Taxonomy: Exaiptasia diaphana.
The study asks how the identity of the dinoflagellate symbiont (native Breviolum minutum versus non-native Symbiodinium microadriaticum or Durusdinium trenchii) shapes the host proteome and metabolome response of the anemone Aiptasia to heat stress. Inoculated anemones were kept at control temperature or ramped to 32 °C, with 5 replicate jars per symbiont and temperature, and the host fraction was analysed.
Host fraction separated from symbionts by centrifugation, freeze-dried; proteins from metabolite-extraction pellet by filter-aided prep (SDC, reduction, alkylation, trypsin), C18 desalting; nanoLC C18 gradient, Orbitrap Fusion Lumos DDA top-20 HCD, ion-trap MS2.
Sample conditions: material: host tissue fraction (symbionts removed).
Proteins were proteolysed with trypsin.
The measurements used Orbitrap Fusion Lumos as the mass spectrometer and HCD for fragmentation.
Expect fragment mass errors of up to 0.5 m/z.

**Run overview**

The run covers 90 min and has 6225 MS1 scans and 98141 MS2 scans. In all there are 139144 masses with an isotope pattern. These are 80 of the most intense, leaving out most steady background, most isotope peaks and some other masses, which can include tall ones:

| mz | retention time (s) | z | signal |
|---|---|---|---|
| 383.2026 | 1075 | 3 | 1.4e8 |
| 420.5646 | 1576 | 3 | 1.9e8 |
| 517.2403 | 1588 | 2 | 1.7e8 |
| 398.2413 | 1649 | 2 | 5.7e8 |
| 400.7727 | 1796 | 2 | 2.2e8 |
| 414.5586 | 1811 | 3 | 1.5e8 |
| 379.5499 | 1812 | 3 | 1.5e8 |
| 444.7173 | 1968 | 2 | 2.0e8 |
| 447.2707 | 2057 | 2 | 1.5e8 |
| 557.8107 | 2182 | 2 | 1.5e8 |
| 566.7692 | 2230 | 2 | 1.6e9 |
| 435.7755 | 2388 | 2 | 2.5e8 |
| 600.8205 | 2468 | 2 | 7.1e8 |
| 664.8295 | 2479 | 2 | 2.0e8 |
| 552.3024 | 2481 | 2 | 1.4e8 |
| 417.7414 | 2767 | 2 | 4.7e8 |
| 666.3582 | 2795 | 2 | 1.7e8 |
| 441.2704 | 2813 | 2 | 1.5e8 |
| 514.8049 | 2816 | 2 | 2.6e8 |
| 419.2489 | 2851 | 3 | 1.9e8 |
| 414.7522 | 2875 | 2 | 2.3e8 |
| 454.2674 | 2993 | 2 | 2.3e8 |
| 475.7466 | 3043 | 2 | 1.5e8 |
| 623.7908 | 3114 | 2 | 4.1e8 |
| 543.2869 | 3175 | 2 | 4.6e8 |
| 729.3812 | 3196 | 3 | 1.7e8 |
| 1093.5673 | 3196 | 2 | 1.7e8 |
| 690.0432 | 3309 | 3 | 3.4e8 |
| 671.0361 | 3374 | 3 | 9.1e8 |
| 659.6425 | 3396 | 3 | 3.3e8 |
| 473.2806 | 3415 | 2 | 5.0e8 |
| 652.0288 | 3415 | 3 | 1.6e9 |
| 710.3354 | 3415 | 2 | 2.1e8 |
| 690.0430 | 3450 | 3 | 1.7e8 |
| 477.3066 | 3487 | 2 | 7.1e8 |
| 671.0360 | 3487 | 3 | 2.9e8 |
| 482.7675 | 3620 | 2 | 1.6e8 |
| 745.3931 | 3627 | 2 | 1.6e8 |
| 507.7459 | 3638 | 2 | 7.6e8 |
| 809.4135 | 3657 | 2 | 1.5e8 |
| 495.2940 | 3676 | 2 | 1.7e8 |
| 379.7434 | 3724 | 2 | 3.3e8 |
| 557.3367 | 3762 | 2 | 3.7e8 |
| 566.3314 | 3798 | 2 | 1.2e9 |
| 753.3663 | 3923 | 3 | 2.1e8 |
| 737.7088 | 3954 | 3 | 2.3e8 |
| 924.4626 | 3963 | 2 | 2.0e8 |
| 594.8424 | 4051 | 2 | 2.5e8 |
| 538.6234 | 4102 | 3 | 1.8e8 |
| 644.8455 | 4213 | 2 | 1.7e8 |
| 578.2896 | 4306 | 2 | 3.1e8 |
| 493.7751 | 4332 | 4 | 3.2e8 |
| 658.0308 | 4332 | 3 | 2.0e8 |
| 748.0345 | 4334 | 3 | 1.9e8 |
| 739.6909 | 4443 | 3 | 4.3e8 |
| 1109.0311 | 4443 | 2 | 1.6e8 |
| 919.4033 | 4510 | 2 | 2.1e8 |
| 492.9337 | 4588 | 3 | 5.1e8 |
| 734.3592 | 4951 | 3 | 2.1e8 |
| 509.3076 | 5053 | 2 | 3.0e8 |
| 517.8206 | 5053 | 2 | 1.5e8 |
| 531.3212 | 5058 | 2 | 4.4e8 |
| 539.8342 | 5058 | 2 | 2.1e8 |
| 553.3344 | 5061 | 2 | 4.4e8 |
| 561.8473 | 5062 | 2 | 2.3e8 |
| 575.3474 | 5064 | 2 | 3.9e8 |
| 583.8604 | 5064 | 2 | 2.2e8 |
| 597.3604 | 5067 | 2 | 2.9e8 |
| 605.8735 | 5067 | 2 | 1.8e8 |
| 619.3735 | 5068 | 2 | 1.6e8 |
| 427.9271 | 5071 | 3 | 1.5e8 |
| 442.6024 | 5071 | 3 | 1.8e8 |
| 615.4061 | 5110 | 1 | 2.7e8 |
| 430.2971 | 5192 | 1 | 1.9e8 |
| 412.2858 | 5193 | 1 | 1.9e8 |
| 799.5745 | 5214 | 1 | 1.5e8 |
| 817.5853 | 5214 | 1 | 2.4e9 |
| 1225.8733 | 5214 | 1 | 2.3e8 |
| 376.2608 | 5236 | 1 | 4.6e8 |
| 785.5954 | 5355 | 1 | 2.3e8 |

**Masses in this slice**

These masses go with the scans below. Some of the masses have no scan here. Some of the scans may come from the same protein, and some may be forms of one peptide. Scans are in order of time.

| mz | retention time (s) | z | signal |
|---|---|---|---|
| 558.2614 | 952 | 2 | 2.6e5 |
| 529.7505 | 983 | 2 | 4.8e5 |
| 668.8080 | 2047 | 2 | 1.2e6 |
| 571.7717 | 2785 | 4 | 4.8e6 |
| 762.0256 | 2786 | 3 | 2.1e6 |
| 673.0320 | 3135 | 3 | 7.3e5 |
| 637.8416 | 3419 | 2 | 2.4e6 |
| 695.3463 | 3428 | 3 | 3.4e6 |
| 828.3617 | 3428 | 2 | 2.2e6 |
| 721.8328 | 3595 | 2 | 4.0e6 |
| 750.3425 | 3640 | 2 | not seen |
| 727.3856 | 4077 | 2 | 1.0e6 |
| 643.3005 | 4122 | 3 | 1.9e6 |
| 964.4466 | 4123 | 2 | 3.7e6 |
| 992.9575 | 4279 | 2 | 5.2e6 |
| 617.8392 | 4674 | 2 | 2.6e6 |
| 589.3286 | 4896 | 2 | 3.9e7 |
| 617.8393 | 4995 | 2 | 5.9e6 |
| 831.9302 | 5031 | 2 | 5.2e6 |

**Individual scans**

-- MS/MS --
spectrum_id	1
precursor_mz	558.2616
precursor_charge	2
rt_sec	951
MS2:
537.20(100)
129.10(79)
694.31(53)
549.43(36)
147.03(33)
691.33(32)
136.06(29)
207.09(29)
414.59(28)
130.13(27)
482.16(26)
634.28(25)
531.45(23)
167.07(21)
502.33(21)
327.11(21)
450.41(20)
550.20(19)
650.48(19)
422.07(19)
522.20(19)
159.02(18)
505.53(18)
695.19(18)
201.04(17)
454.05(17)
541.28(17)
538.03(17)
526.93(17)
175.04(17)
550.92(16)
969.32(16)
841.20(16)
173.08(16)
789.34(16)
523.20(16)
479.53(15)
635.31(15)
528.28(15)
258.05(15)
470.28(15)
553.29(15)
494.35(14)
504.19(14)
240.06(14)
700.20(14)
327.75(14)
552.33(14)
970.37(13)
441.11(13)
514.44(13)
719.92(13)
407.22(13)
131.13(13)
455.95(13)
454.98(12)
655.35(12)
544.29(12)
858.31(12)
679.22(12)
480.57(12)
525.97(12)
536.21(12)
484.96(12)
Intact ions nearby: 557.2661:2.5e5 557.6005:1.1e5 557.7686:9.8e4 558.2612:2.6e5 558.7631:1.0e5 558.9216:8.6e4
Fragment assignments: 147.03: y1 | 422.07: y3 | 537.20: y4 | 634.28: y5 | 159.02: b2 | 482.16: b4 | 694.31: b6 | 969.32: b8 | 129.10: y1-H2O | 258.05: y2-NH3 | 549.43: precursor-H2O 2+ | 538.03: y4 isotope | 695.19: b6 isotope
Shortlist:
1. ASEH[Carbamidomethyl]PDFQK (low, 55%)
2. ASE[Carbamidomethyl]HPDFQK (very low, 10%)

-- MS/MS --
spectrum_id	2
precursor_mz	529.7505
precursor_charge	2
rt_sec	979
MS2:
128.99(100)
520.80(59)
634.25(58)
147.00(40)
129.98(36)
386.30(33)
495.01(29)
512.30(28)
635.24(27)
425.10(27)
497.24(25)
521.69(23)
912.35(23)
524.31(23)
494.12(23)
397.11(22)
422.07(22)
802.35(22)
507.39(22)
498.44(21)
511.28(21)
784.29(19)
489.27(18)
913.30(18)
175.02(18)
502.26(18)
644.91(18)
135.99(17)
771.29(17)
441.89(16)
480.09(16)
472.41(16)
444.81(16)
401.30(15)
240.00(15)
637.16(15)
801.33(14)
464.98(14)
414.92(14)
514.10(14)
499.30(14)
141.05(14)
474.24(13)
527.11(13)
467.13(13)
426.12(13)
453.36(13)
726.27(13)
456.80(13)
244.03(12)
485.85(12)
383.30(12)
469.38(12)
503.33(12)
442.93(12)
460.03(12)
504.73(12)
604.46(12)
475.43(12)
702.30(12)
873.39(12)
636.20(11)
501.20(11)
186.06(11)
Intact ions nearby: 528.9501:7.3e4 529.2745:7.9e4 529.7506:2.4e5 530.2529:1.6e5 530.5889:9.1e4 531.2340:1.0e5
Fragment assignments: 147.00: y1 | 422.07: y3 | 634.25: y5 | 771.29: y6 | 386.30: y6 2+ | 425.10: b4 | 637.16: b6 | 784.29: b7 | 912.35: b8 | 128.99: y1-H2O | 141.05: b2-H2O | 494.12: y8 2+ or a5 | 520.80: precursor-H2O 2+ | 635.24: y5 isotope
Shortlist:
1. ASEHPDFQK (high, 98%)

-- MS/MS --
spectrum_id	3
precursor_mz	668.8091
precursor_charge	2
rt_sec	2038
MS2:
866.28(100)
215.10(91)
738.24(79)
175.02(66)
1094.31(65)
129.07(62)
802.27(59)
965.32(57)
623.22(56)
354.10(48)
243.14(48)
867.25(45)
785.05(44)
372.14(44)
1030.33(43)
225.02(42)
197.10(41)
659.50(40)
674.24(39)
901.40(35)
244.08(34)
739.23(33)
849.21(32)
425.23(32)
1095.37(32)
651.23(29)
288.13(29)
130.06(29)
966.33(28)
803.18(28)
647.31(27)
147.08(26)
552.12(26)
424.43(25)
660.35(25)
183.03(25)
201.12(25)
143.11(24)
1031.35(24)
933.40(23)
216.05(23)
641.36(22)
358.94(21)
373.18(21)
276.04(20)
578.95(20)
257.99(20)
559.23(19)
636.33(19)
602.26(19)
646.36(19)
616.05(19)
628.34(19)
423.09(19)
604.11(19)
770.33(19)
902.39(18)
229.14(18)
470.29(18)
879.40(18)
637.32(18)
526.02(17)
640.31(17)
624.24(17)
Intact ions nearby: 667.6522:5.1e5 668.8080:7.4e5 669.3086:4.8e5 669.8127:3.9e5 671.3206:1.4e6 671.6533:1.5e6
Fragment assignments: 175.02: y1 | 276.04: y2 | 423.09: y3 | 552.12: y4 | 623.22: y5 | 738.24: y6 | 866.28: y7 | 965.32: y8 | 1094.31: y9 | 604.11: y10 2+ | 243.14: b2 | 372.14: b3 | 225.02: b2-H2O | 354.10: b3-H2O | 215.10: a2 | 659.50: precursor-H2O 2+ | 624.24: y5 isotope | 739.23: y6 isotope | 867.25: y7 isotope | 966.33: y8 isotope | 1095.37: y9 isotope
Shortlist:
1. EIEVQDAEM[Oxidation]TR (high, 99%)

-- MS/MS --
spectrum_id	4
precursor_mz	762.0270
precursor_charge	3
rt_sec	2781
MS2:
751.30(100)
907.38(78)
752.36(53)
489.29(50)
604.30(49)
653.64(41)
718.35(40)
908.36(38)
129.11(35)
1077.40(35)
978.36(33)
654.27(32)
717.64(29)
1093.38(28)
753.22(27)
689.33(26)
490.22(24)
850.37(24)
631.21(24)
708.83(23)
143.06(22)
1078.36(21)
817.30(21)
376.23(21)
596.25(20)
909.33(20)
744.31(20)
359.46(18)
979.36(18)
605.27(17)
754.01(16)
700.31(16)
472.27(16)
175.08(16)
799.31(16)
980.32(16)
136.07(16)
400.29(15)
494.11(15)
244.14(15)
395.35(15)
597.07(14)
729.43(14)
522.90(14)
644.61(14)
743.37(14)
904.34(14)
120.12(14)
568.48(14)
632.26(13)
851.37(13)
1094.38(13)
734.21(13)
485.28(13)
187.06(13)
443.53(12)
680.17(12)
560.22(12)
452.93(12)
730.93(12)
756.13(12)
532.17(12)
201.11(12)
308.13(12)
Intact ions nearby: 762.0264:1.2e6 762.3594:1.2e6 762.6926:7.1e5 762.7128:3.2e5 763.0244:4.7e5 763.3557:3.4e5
Fragment assignments: 175.08: y1 | 376.23: y3 | 489.29: y4 | 604.30: y5 | 751.30: y6 | 850.37: y7 | 907.38: y8 | 978.36: y9 | 1093.38: y10 | 308.13: b3 | 494.11: b5 | 631.21: b6 | 718.35: b7 | 817.30: b8 | 904.34: b9 | 452.93: b9 2+ | 532.17: b11 2+ | 596.25: b12 2+ | 653.64: b13 2+ | 689.33: b14 2+ | 717.64: b15 2+ | 472.27: y4-NH3 | 700.31: b7-H2O | 799.31: b8-H2O | 522.90: b11-H2O 2+ | 708.83: b15-H2O 2+ | 143.06: a2 | 734.21: y14 2+ or y6-NH3 | 756.13: precursor-H2O 3+ | 120.12: immonium F | 605.27: y5 isotope | 752.36: y6 isotope | 851.37: y7 isotope | 908.36: y8 isotope | 979.36: y9 isotope | 1094.38: y10 isotope
Shortlist:
1. GIHGEHSVSTGEDAGVFDISNR (high, 99%)

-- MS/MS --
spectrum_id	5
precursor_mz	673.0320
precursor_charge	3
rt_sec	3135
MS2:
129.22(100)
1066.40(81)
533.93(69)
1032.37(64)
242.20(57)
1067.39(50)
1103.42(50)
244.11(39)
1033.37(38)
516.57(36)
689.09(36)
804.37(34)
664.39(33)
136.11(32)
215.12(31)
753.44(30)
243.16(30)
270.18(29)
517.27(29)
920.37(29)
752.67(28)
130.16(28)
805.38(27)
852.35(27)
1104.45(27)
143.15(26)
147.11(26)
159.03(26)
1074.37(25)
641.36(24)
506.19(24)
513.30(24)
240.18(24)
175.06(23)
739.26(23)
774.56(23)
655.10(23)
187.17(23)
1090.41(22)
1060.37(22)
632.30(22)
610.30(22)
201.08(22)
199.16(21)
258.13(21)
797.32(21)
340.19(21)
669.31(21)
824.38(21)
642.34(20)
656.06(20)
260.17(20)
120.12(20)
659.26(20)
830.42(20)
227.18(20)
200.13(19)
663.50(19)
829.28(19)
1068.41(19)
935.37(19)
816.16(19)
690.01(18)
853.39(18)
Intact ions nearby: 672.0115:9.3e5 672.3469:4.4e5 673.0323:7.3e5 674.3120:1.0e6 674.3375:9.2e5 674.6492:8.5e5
Fragment assignments: 175.06: y1 | 506.19: y4 | 669.31: y5 | 797.32: y6 | 1066.40: y9 | 533.93: y9 2+ | 143.15: b2 | 513.30: b5 | 610.30: b6 | 739.26: b7 | 852.35: b8 | 244.11: a3 | 136.11: immonium Y | 853.39: b8 isotope | 1067.39: y9 isotope
Shortlist:
1. AAEKLPEIVPGDKYPYAR (high, 99%)

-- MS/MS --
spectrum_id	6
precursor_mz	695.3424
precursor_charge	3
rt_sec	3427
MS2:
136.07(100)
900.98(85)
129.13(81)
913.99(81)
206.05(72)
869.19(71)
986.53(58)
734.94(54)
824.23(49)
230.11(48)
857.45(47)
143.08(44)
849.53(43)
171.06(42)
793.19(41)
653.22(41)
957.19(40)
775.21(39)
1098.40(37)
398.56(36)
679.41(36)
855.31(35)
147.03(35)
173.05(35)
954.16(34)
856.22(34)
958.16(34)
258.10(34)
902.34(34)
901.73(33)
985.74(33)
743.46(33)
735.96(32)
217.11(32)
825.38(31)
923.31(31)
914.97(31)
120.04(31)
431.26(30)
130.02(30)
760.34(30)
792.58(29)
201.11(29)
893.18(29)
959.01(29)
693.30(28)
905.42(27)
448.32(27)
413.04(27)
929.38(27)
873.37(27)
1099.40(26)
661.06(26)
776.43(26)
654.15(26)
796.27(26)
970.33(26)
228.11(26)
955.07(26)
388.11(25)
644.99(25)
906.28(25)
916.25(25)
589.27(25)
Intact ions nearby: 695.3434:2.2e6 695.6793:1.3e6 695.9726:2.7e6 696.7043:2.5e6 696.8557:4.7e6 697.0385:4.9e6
Fragment assignments: 147.03: y1 | 431.26: y4 | 855.31: y7 | 970.33: y8 | 1098.40: y9 | 679.41: y11 2+ | 743.46: y12 2+ | 793.19: y13 2+ | 857.45: y14 2+ | 900.98: y15 2+ | 985.74: y17 2+ | 171.06: b2 | 905.42: b16 2+ | 129.13: y1-H2O | 143.08: a2 | 136.07: immonium Y | 1099.40: y9 isotope
Shortlist:
1. LGLSEVQC[Carbamidomethyl]VQDM[Oxidation]YNGVKK (high, 99%)

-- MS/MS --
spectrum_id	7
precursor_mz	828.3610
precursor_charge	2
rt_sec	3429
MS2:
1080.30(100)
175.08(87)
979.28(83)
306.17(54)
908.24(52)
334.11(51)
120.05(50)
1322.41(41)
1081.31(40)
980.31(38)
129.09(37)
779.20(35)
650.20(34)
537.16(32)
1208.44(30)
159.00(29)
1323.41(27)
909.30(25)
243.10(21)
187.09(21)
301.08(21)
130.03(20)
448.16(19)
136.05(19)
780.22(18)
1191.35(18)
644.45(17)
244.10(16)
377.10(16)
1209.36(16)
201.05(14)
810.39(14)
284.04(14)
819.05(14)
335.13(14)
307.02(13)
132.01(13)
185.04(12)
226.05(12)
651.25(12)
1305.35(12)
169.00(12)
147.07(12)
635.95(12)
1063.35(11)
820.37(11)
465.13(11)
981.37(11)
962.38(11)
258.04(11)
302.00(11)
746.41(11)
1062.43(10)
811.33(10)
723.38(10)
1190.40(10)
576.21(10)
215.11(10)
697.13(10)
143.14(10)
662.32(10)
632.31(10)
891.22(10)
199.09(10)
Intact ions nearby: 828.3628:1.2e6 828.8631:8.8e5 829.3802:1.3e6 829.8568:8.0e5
Fragment assignments: 175.08: y1 | 377.10: y3 | 537.16: y4 | 650.20: y5 | 779.20: y6 | 908.24: y7 | 979.28: y8 | 1080.30: y9 | 1208.44: y10 | 1322.41: y11 | 334.11: b2 | 448.16: b3 | 576.21: b4 | 891.22: y7-NH3 | 1063.35: y9-NH3 | 1190.40: y10-H2O | 306.17: a2 | 159.00: immonium W | 651.25: y5 isotope | 780.22: y6 isotope | 909.30: y7 isotope | 980.31: y8 isotope | 1081.31: y9 isotope | 1209.36: y10 isotope | 1323.41: y11 isotope
Shortlist:
1. FWNQTAEELC[Carbamidomethyl]SDR (high, 99%)

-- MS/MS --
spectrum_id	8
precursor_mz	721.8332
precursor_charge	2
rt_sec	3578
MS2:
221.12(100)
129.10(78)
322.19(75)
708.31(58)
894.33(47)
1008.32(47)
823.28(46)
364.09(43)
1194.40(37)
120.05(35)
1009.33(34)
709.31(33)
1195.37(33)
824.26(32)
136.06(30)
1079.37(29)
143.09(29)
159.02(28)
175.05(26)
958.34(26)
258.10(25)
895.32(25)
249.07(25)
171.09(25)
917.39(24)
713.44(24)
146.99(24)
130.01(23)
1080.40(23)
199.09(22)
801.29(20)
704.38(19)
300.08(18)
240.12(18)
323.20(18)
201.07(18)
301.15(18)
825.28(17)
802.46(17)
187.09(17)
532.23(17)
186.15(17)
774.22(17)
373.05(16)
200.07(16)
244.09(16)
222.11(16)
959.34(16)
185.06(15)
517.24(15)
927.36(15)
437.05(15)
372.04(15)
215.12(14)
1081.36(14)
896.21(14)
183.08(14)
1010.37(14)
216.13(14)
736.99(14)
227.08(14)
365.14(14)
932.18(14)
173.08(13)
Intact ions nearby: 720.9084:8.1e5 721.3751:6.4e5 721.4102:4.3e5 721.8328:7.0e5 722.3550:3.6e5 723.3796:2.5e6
Fragment assignments: 175.05: y1 | 322.19: y2 | 437.05: y3 | 708.31: y6 | 823.28: y7 | 894.33: y8 | 1008.32: y9 | 1079.37: y10 | 1194.40: y11 | 249.07: b2 | 364.09: b3 | 774.22: b8-H2O | 221.12: a2 | 532.23: y4-H2O or b5-NH3 | 120.05: immonium F | 365.14: b3 isotope | 709.31: y6 isotope | 895.32: y8 isotope | 1009.33: y9 isotope | 1080.40: y10 isotope | 1195.37: y11 isotope
Shortlist:
1. TFDANADGTIDFR (high, 99%)

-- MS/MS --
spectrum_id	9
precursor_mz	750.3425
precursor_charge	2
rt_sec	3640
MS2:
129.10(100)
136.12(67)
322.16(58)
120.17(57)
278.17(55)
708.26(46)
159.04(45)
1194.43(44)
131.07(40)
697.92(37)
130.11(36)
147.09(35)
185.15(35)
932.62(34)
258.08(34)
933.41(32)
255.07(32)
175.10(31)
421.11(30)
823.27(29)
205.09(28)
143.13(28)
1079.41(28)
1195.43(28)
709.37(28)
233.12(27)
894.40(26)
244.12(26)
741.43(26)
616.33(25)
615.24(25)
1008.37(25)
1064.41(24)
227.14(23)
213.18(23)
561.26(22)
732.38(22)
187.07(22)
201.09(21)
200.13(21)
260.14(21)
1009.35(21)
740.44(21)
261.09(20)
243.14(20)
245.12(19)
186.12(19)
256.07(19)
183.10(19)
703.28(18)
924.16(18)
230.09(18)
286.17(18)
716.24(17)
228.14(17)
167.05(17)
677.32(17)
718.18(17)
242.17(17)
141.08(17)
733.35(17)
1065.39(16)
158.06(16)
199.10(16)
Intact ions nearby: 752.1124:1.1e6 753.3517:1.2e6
Relative to scan 8, the neutral mass is about 57.02 Da heavier. Recurring here: scan 8's y1, y2, y6, y7, y8, y9, y10 and y11. Shifted by that mass: scan 8's b3 to 421.11.
Fragment assignments: 175.10: y1 | 322.16: y2 | 708.26: y6 | 823.27: y7 | 894.40: y8 | 1008.37: y9 | 1079.41: y10 | 1194.43: y11 | 159.04: b1 | 421.11: b3 | 677.32: b6 | 158.06: y1-NH3 | 131.07: a1 | 278.17: a2 | 741.43: precursor-H2O 2+ | 120.17: immonium F | 709.37: y6 isotope | 1195.43: y11 isotope
Shortlist:
1. [Carbamidomethyl]-TFDANADGTIDFR (fairly high, 85%)

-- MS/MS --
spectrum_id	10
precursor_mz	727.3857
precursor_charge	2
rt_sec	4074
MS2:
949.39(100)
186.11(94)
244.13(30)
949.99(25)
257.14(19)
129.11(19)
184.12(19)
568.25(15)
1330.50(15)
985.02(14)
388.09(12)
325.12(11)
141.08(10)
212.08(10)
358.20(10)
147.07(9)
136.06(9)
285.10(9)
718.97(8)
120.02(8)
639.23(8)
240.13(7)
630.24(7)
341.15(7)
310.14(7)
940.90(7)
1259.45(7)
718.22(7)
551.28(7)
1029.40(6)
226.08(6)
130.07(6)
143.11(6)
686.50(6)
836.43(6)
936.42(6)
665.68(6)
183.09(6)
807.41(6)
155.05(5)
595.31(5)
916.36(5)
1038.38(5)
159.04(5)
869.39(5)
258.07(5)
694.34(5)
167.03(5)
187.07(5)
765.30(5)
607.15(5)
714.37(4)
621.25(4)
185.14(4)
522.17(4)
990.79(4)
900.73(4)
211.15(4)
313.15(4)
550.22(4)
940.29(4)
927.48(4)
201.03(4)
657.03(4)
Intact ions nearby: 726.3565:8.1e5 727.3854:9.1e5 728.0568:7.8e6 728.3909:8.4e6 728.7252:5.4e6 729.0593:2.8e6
Fragment assignments: 147.07: y1 | 310.14: y2 | 595.31: y5 | 694.34: y6 | 807.41: y7 | 936.42: y8 | 129.11: y1-H2O | 240.13: b2-H2O | 388.09: b3-NH3 | 630.24: b5-NH3 | 136.06: immonium Y
Shortlist:
1. QEM[Oxidation]LEIVTAIYK (fairly high, 90%)

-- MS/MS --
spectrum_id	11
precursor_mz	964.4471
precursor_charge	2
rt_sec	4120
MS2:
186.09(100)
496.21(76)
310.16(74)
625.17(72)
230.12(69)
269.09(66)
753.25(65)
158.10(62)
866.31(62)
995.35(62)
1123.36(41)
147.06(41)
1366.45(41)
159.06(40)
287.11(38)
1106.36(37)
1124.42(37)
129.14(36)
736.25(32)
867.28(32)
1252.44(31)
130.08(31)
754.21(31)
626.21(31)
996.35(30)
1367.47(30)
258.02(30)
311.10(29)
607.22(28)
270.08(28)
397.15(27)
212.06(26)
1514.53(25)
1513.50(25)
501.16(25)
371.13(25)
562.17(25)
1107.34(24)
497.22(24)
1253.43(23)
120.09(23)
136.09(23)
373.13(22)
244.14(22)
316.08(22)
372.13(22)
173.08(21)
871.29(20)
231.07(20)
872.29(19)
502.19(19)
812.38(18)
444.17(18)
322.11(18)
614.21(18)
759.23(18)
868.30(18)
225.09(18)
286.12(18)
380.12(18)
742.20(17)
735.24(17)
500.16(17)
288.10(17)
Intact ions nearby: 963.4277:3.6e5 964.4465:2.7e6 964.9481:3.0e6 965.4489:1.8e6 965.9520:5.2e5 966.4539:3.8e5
Fragment assignments: 147.06: y1 | 310.16: y2 | 496.21: y3 | 625.17: y4 | 753.25: y5 | 866.31: y6 | 995.35: y7 | 1123.36: y8 | 1252.44: y9 | 1366.45: y10 | 1513.50: y11 | 186.09: b2 | 287.11: b3 | 562.17: b5 | 129.14: y1-H2O | 607.22: y4-H2O | 735.24: y5-H2O | 812.38: y12-H2O 2+ | 269.09: b3-H2O | 397.15: b4-H2O | 158.10: a2 | 120.09: immonium F | 136.09: immonium Y | 497.22: y3 isotope | 626.21: y4 isotope | 754.21: y5 isotope | 867.28: y6 isotope | 996.35: y7 isotope | 1124.42: y8 isotope | 1253.43: y9 isotope | 1367.47: y10 isotope | 1514.53: y11 isotope
Shortlist:
1. NATQFNEQELQEWYK (high, 99%)

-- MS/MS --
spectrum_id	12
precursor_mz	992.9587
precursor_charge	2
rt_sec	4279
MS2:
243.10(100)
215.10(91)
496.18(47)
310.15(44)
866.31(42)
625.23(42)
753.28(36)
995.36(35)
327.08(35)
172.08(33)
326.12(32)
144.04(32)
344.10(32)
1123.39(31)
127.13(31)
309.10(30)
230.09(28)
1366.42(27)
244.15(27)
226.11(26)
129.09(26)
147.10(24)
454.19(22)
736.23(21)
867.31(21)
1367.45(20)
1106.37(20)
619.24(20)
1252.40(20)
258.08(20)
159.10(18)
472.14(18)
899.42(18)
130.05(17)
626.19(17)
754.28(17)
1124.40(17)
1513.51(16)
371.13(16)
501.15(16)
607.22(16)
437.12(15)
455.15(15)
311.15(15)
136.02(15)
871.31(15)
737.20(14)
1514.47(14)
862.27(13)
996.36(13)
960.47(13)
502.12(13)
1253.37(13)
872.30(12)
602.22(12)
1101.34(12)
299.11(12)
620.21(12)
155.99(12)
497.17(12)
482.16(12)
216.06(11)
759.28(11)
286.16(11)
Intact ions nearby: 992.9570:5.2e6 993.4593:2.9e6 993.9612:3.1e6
Compared with scan 11, the neutral mass is about 57.02 Da heavier. The peaks in common include that scan's y4, y5, y6, y7, y8, y9, y10 and y11. Shifted by that mass: scan 11's b2 to 243.10, b3 to 344.10, b5 to 619.24.
Fragment assignments: 147.10: y1 | 310.15: y2 | 496.18: y3 | 625.23: y4 | 753.28: y5 | 866.31: y6 | 995.36: y7 | 1123.39: y8 | 1252.40: y9 | 1366.42: y10 | 1513.51: y11 | 172.08: b1 | 243.10: b2 | 344.10: b3 | 472.14: b4 | 619.24: b5 | 862.27: b7 | 129.09: y1-H2O | 607.22: y4-H2O | 736.23: y5-NH3 | 1106.37: y8-NH3 | 226.11: b2-NH3 | 326.12: b3-H2O | 327.08: b3-NH3 | 454.19: b4-H2O | 602.22: b5-NH3 | 1101.34: b9-H2O | 144.04: a1 | 215.10: a2 | 136.02: immonium Y | 159.10: immonium W | 497.17: y3 isotope | 626.19: y4 isotope | 754.28: y5 isotope | 867.31: y6 isotope | 996.36: y7 isotope | 1124.40: y8 isotope | 1253.37: y9 isotope | 1367.45: y10 isotope | 1514.47: y11 isotope
Shortlist:
1. [Carbamidomethyl]-NATQFNEQELQEWYK (medium, 80%)

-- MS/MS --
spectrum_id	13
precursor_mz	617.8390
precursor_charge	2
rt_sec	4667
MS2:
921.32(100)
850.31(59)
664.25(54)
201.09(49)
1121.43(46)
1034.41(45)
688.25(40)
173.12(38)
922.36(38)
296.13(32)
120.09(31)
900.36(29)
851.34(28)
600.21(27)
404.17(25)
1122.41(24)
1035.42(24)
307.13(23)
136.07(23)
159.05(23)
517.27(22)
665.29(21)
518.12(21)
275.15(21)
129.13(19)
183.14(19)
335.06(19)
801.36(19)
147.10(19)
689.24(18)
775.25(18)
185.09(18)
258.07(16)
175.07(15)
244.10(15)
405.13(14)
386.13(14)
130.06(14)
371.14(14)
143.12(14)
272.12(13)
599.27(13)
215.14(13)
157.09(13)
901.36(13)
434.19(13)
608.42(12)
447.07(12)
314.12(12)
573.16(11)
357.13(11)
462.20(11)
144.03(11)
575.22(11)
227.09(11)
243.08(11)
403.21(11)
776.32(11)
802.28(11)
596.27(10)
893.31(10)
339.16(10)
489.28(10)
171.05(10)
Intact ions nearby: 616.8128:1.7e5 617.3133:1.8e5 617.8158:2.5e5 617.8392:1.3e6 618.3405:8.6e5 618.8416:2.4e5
Fragment assignments: 147.10: y1 | 275.15: y3 | 404.17: y4 | 517.27: y5 | 664.25: y6 | 850.31: y7 | 921.32: y8 | 1034.41: y9 | 1121.43: y10 | 201.09: b2 | 314.12: b3 | 258.07: y3-NH3 | 386.13: y4-H2O | 296.13: b3-H2O | 173.12: a2 | 357.13: a4 | 120.09: immonium F | 665.29: y6 isotope | 851.34: y7 isotope | 922.36: y8 isotope | 1035.42: y9 isotope | 1122.41: y10 isotope
Shortlist:
1. LSLAE[Carbamidomethyl]FIEGAK (fairly high, 90%)

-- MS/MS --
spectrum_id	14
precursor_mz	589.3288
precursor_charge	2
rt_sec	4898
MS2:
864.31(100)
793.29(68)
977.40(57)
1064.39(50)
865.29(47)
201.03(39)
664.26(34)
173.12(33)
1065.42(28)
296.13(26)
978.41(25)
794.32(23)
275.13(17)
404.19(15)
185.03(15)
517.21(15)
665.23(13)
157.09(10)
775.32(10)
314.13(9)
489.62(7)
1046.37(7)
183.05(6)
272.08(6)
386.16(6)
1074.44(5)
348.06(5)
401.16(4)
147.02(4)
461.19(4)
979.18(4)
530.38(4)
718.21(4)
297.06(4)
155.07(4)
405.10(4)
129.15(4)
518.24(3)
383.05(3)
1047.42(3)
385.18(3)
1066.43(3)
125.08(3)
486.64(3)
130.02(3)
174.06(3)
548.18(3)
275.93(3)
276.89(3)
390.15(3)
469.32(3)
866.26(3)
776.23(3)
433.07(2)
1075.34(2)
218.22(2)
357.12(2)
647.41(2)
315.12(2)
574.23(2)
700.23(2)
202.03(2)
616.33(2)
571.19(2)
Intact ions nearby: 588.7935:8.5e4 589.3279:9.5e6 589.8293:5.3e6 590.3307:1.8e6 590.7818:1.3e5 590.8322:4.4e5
Compared with scan 13, the neutral mass is about 57.02 Da lighter. Recurring here: that scan's b2, b3, y1, y3, y4, y5 and y6. Moved by the same mass: that scan's y7 to 793.29, y8 to 864.31, y9 to 977.40, y10 to 1064.39.
Fragment assignments: 147.02: y1 | 275.13: y3 | 404.19: y4 | 517.21: y5 | 664.26: y6 | 793.29: y7 | 864.31: y8 | 977.40: y9 | 1064.39: y10 | 201.03: b2 | 314.13: b3 | 385.18: b4 | 386.16: y4-H2O | 775.32: y7-H2O | 1046.37: y10-H2O | 183.05: b2-H2O | 296.13: b3-H2O | 173.12: a2 | 357.12: a4 | 405.10: y4 isotope | 518.24: y5 isotope | 665.23: y6 isotope | 794.32: y7 isotope | 865.29: y8 isotope | 978.41: y9 isotope | 1065.42: y10 isotope
Shortlist:
1. LSLAEFIEGAK (high, 99%)

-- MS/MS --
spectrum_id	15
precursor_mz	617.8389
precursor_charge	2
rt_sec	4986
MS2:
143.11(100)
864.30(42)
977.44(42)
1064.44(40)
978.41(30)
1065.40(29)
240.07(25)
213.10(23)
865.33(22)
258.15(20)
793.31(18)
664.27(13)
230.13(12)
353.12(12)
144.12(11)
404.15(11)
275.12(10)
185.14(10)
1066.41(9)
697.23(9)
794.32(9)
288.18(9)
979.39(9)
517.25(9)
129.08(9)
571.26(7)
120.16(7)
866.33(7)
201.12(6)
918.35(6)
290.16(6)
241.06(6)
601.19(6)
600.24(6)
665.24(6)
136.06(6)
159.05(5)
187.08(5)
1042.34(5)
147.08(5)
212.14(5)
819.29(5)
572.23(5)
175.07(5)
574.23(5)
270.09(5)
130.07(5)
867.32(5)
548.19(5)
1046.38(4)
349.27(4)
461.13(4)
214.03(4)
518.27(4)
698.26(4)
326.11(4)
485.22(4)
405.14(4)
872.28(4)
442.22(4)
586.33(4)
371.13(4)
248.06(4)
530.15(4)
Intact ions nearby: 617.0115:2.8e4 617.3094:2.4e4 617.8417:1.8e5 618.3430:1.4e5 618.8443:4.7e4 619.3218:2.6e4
Same precursor as scan 13, but 5 min later. A modification may sit on another residue here, which would move the fragments between the two sites. Shared peaks include that scan's y1, y3, y4, y5 and y6.
Fragment assignments: 147.08: y1 | 275.12: y3 | 404.15: y4 | 517.25: y5 | 664.27: y6 | 793.31: y7 | 864.30: y8 | 977.44: y9 | 1064.44: y10 | 258.15: b2 | 371.13: b3 | 442.22: b4 | 571.26: b5 | 129.08: y1-H2O | 201.12: y2-NH3 | 1046.38: y10-H2O | 240.07: b2-H2O | 353.12: b3-H2O | 143.11: a1 | 230.13: a2 | 405.14: y4 isotope | 665.24: y6 isotope | 794.32: y7 isotope | 865.33: y8 isotope | 978.41: y9 isotope | 1065.40: y10 isotope
Shortlist:
1. [Carbamidomethyl]-LSLAEFIEGAK (medium, 80%)

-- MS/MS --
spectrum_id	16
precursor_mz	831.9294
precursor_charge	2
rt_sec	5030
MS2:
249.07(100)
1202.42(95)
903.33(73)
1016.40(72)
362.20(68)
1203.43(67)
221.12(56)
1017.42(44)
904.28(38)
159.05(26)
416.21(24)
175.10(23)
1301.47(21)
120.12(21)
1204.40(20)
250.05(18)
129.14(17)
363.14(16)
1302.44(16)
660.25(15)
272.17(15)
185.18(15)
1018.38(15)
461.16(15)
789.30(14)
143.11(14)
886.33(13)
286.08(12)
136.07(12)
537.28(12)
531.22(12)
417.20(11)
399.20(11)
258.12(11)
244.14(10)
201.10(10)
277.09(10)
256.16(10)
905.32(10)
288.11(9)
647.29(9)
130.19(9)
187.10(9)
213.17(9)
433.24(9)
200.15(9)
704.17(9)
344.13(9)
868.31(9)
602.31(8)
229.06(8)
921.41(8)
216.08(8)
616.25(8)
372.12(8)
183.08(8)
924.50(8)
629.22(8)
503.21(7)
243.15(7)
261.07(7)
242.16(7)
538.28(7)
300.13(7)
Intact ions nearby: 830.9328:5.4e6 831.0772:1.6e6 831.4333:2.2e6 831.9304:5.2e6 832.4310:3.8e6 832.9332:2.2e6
Fragment assignments: 175.10: y1 | 288.11: y2 | 416.21: y3 | 531.22: y4 | 660.25: y5 | 789.30: y6 | 903.33: y7 | 1016.40: y8 | 1202.42: y9 | 1301.47: y10 | 249.07: b2 | 362.20: b3 | 461.16: b4 | 647.29: b5 | 399.20: y3-NH3 | 886.33: y7-NH3 | 344.13: b3-H2O | 629.22: b5-H2O | 221.12: a2 | 433.24: a4 | 120.12: immonium F | 159.05: immonium W | 363.14: b3 isotope | 904.28: y7 isotope | 1017.42: y8 isotope | 1203.43: y9 isotope | 1302.44: y10 isotope
Shortlist:
1. TFLVWINEEDQLR (high, 99%)

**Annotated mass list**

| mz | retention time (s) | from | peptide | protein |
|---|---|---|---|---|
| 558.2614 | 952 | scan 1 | ASEH[Carbamidomethyl]PDFQK (uncertain) | Arginine kinase (A0A913WVJ4), if the peptide is right |
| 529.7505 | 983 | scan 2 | ASEHPDFQK | Arginine kinase (A0A913WVJ4) |
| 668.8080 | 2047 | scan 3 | EIEVQDAEM[Oxidation]TR | Uncharacterized protein (A0A913X335) |
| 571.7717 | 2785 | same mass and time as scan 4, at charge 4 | GIHGEHSVSTGEDAGVFDISNR | Arginine kinase (A0A913WVJ4) |
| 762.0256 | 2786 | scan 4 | GIHGEHSVSTGEDAGVFDISNR | Arginine kinase (A0A913WVJ4) |
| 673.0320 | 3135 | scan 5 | AAEKLPEIVPGDKYPYAR | Uncharacterized protein (A0A913X335) |
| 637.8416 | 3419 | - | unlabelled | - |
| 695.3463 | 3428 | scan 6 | LGLSEVQC[Carbamidomethyl]VQDM[Oxidation]YNGVKK | Arginine kinase (A0A913WVJ4) |
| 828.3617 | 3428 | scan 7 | FWNQTAEELC[Carbamidomethyl]SDR | Uncharacterized protein (A0A913X335) |
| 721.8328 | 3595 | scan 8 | TFDANADGTIDFR | EF-hand domain-containing protein (A0A913YF21) |
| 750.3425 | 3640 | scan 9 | [Carbamidomethyl]-TFDANADGTIDFR | EF-hand domain-containing protein (A0A913YF21) |
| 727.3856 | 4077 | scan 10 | QEM[Oxidation]LEIVTAIYK | EF-hand domain-containing protein (A0A913YF21) |
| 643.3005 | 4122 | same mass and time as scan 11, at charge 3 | NATQFNEQELQEWYK | EF-hand domain-containing protein (A0A913YF21) |
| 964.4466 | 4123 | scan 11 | NATQFNEQELQEWYK | EF-hand domain-containing protein (A0A913YF21) |
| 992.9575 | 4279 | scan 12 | [Carbamidomethyl]-NATQFNEQELQEWYK (uncertain) | EF-hand domain-containing protein (A0A913YF21), if the peptide is right |
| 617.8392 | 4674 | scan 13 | LSLAE[Carbamidomethyl]FIEGAK | EF-hand domain-containing protein (A0A913YF21) |
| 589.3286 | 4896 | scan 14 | LSLAEFIEGAK | EF-hand domain-containing protein (A0A913YF21) |
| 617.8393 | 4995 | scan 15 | [Carbamidomethyl]-LSLAEFIEGAK (uncertain) | EF-hand domain-containing protein (A0A913YF21), if the peptide is right |
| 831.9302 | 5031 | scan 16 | TFLVWINEEDQLR | Arginine kinase (A0A913WVJ4) |

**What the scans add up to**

- Scans 2, 4, 6 and 16: 4 peptides of Arginine kinase (A0A913WVJ4). These scans cover residues 573-585, 646-654, 665-686 and 689-706 of its 713 residues. Scan 1 may belong here too.
- Scans 3, 5 and 7: 3 peptides of Uncharacterized protein (A0A913X335). These scans cover residues 70-87, 98-108 and 113-125 of its 291 residues.
- Scans 8, 9, 10, 11, 13 and 14: 4 peptides of EF-hand domain-containing protein (A0A913YF21). These scans cover residues 18-32, 71-83, 119-130 and 164-174 of its 193 residues. Scans 12 and 15 may belong here too.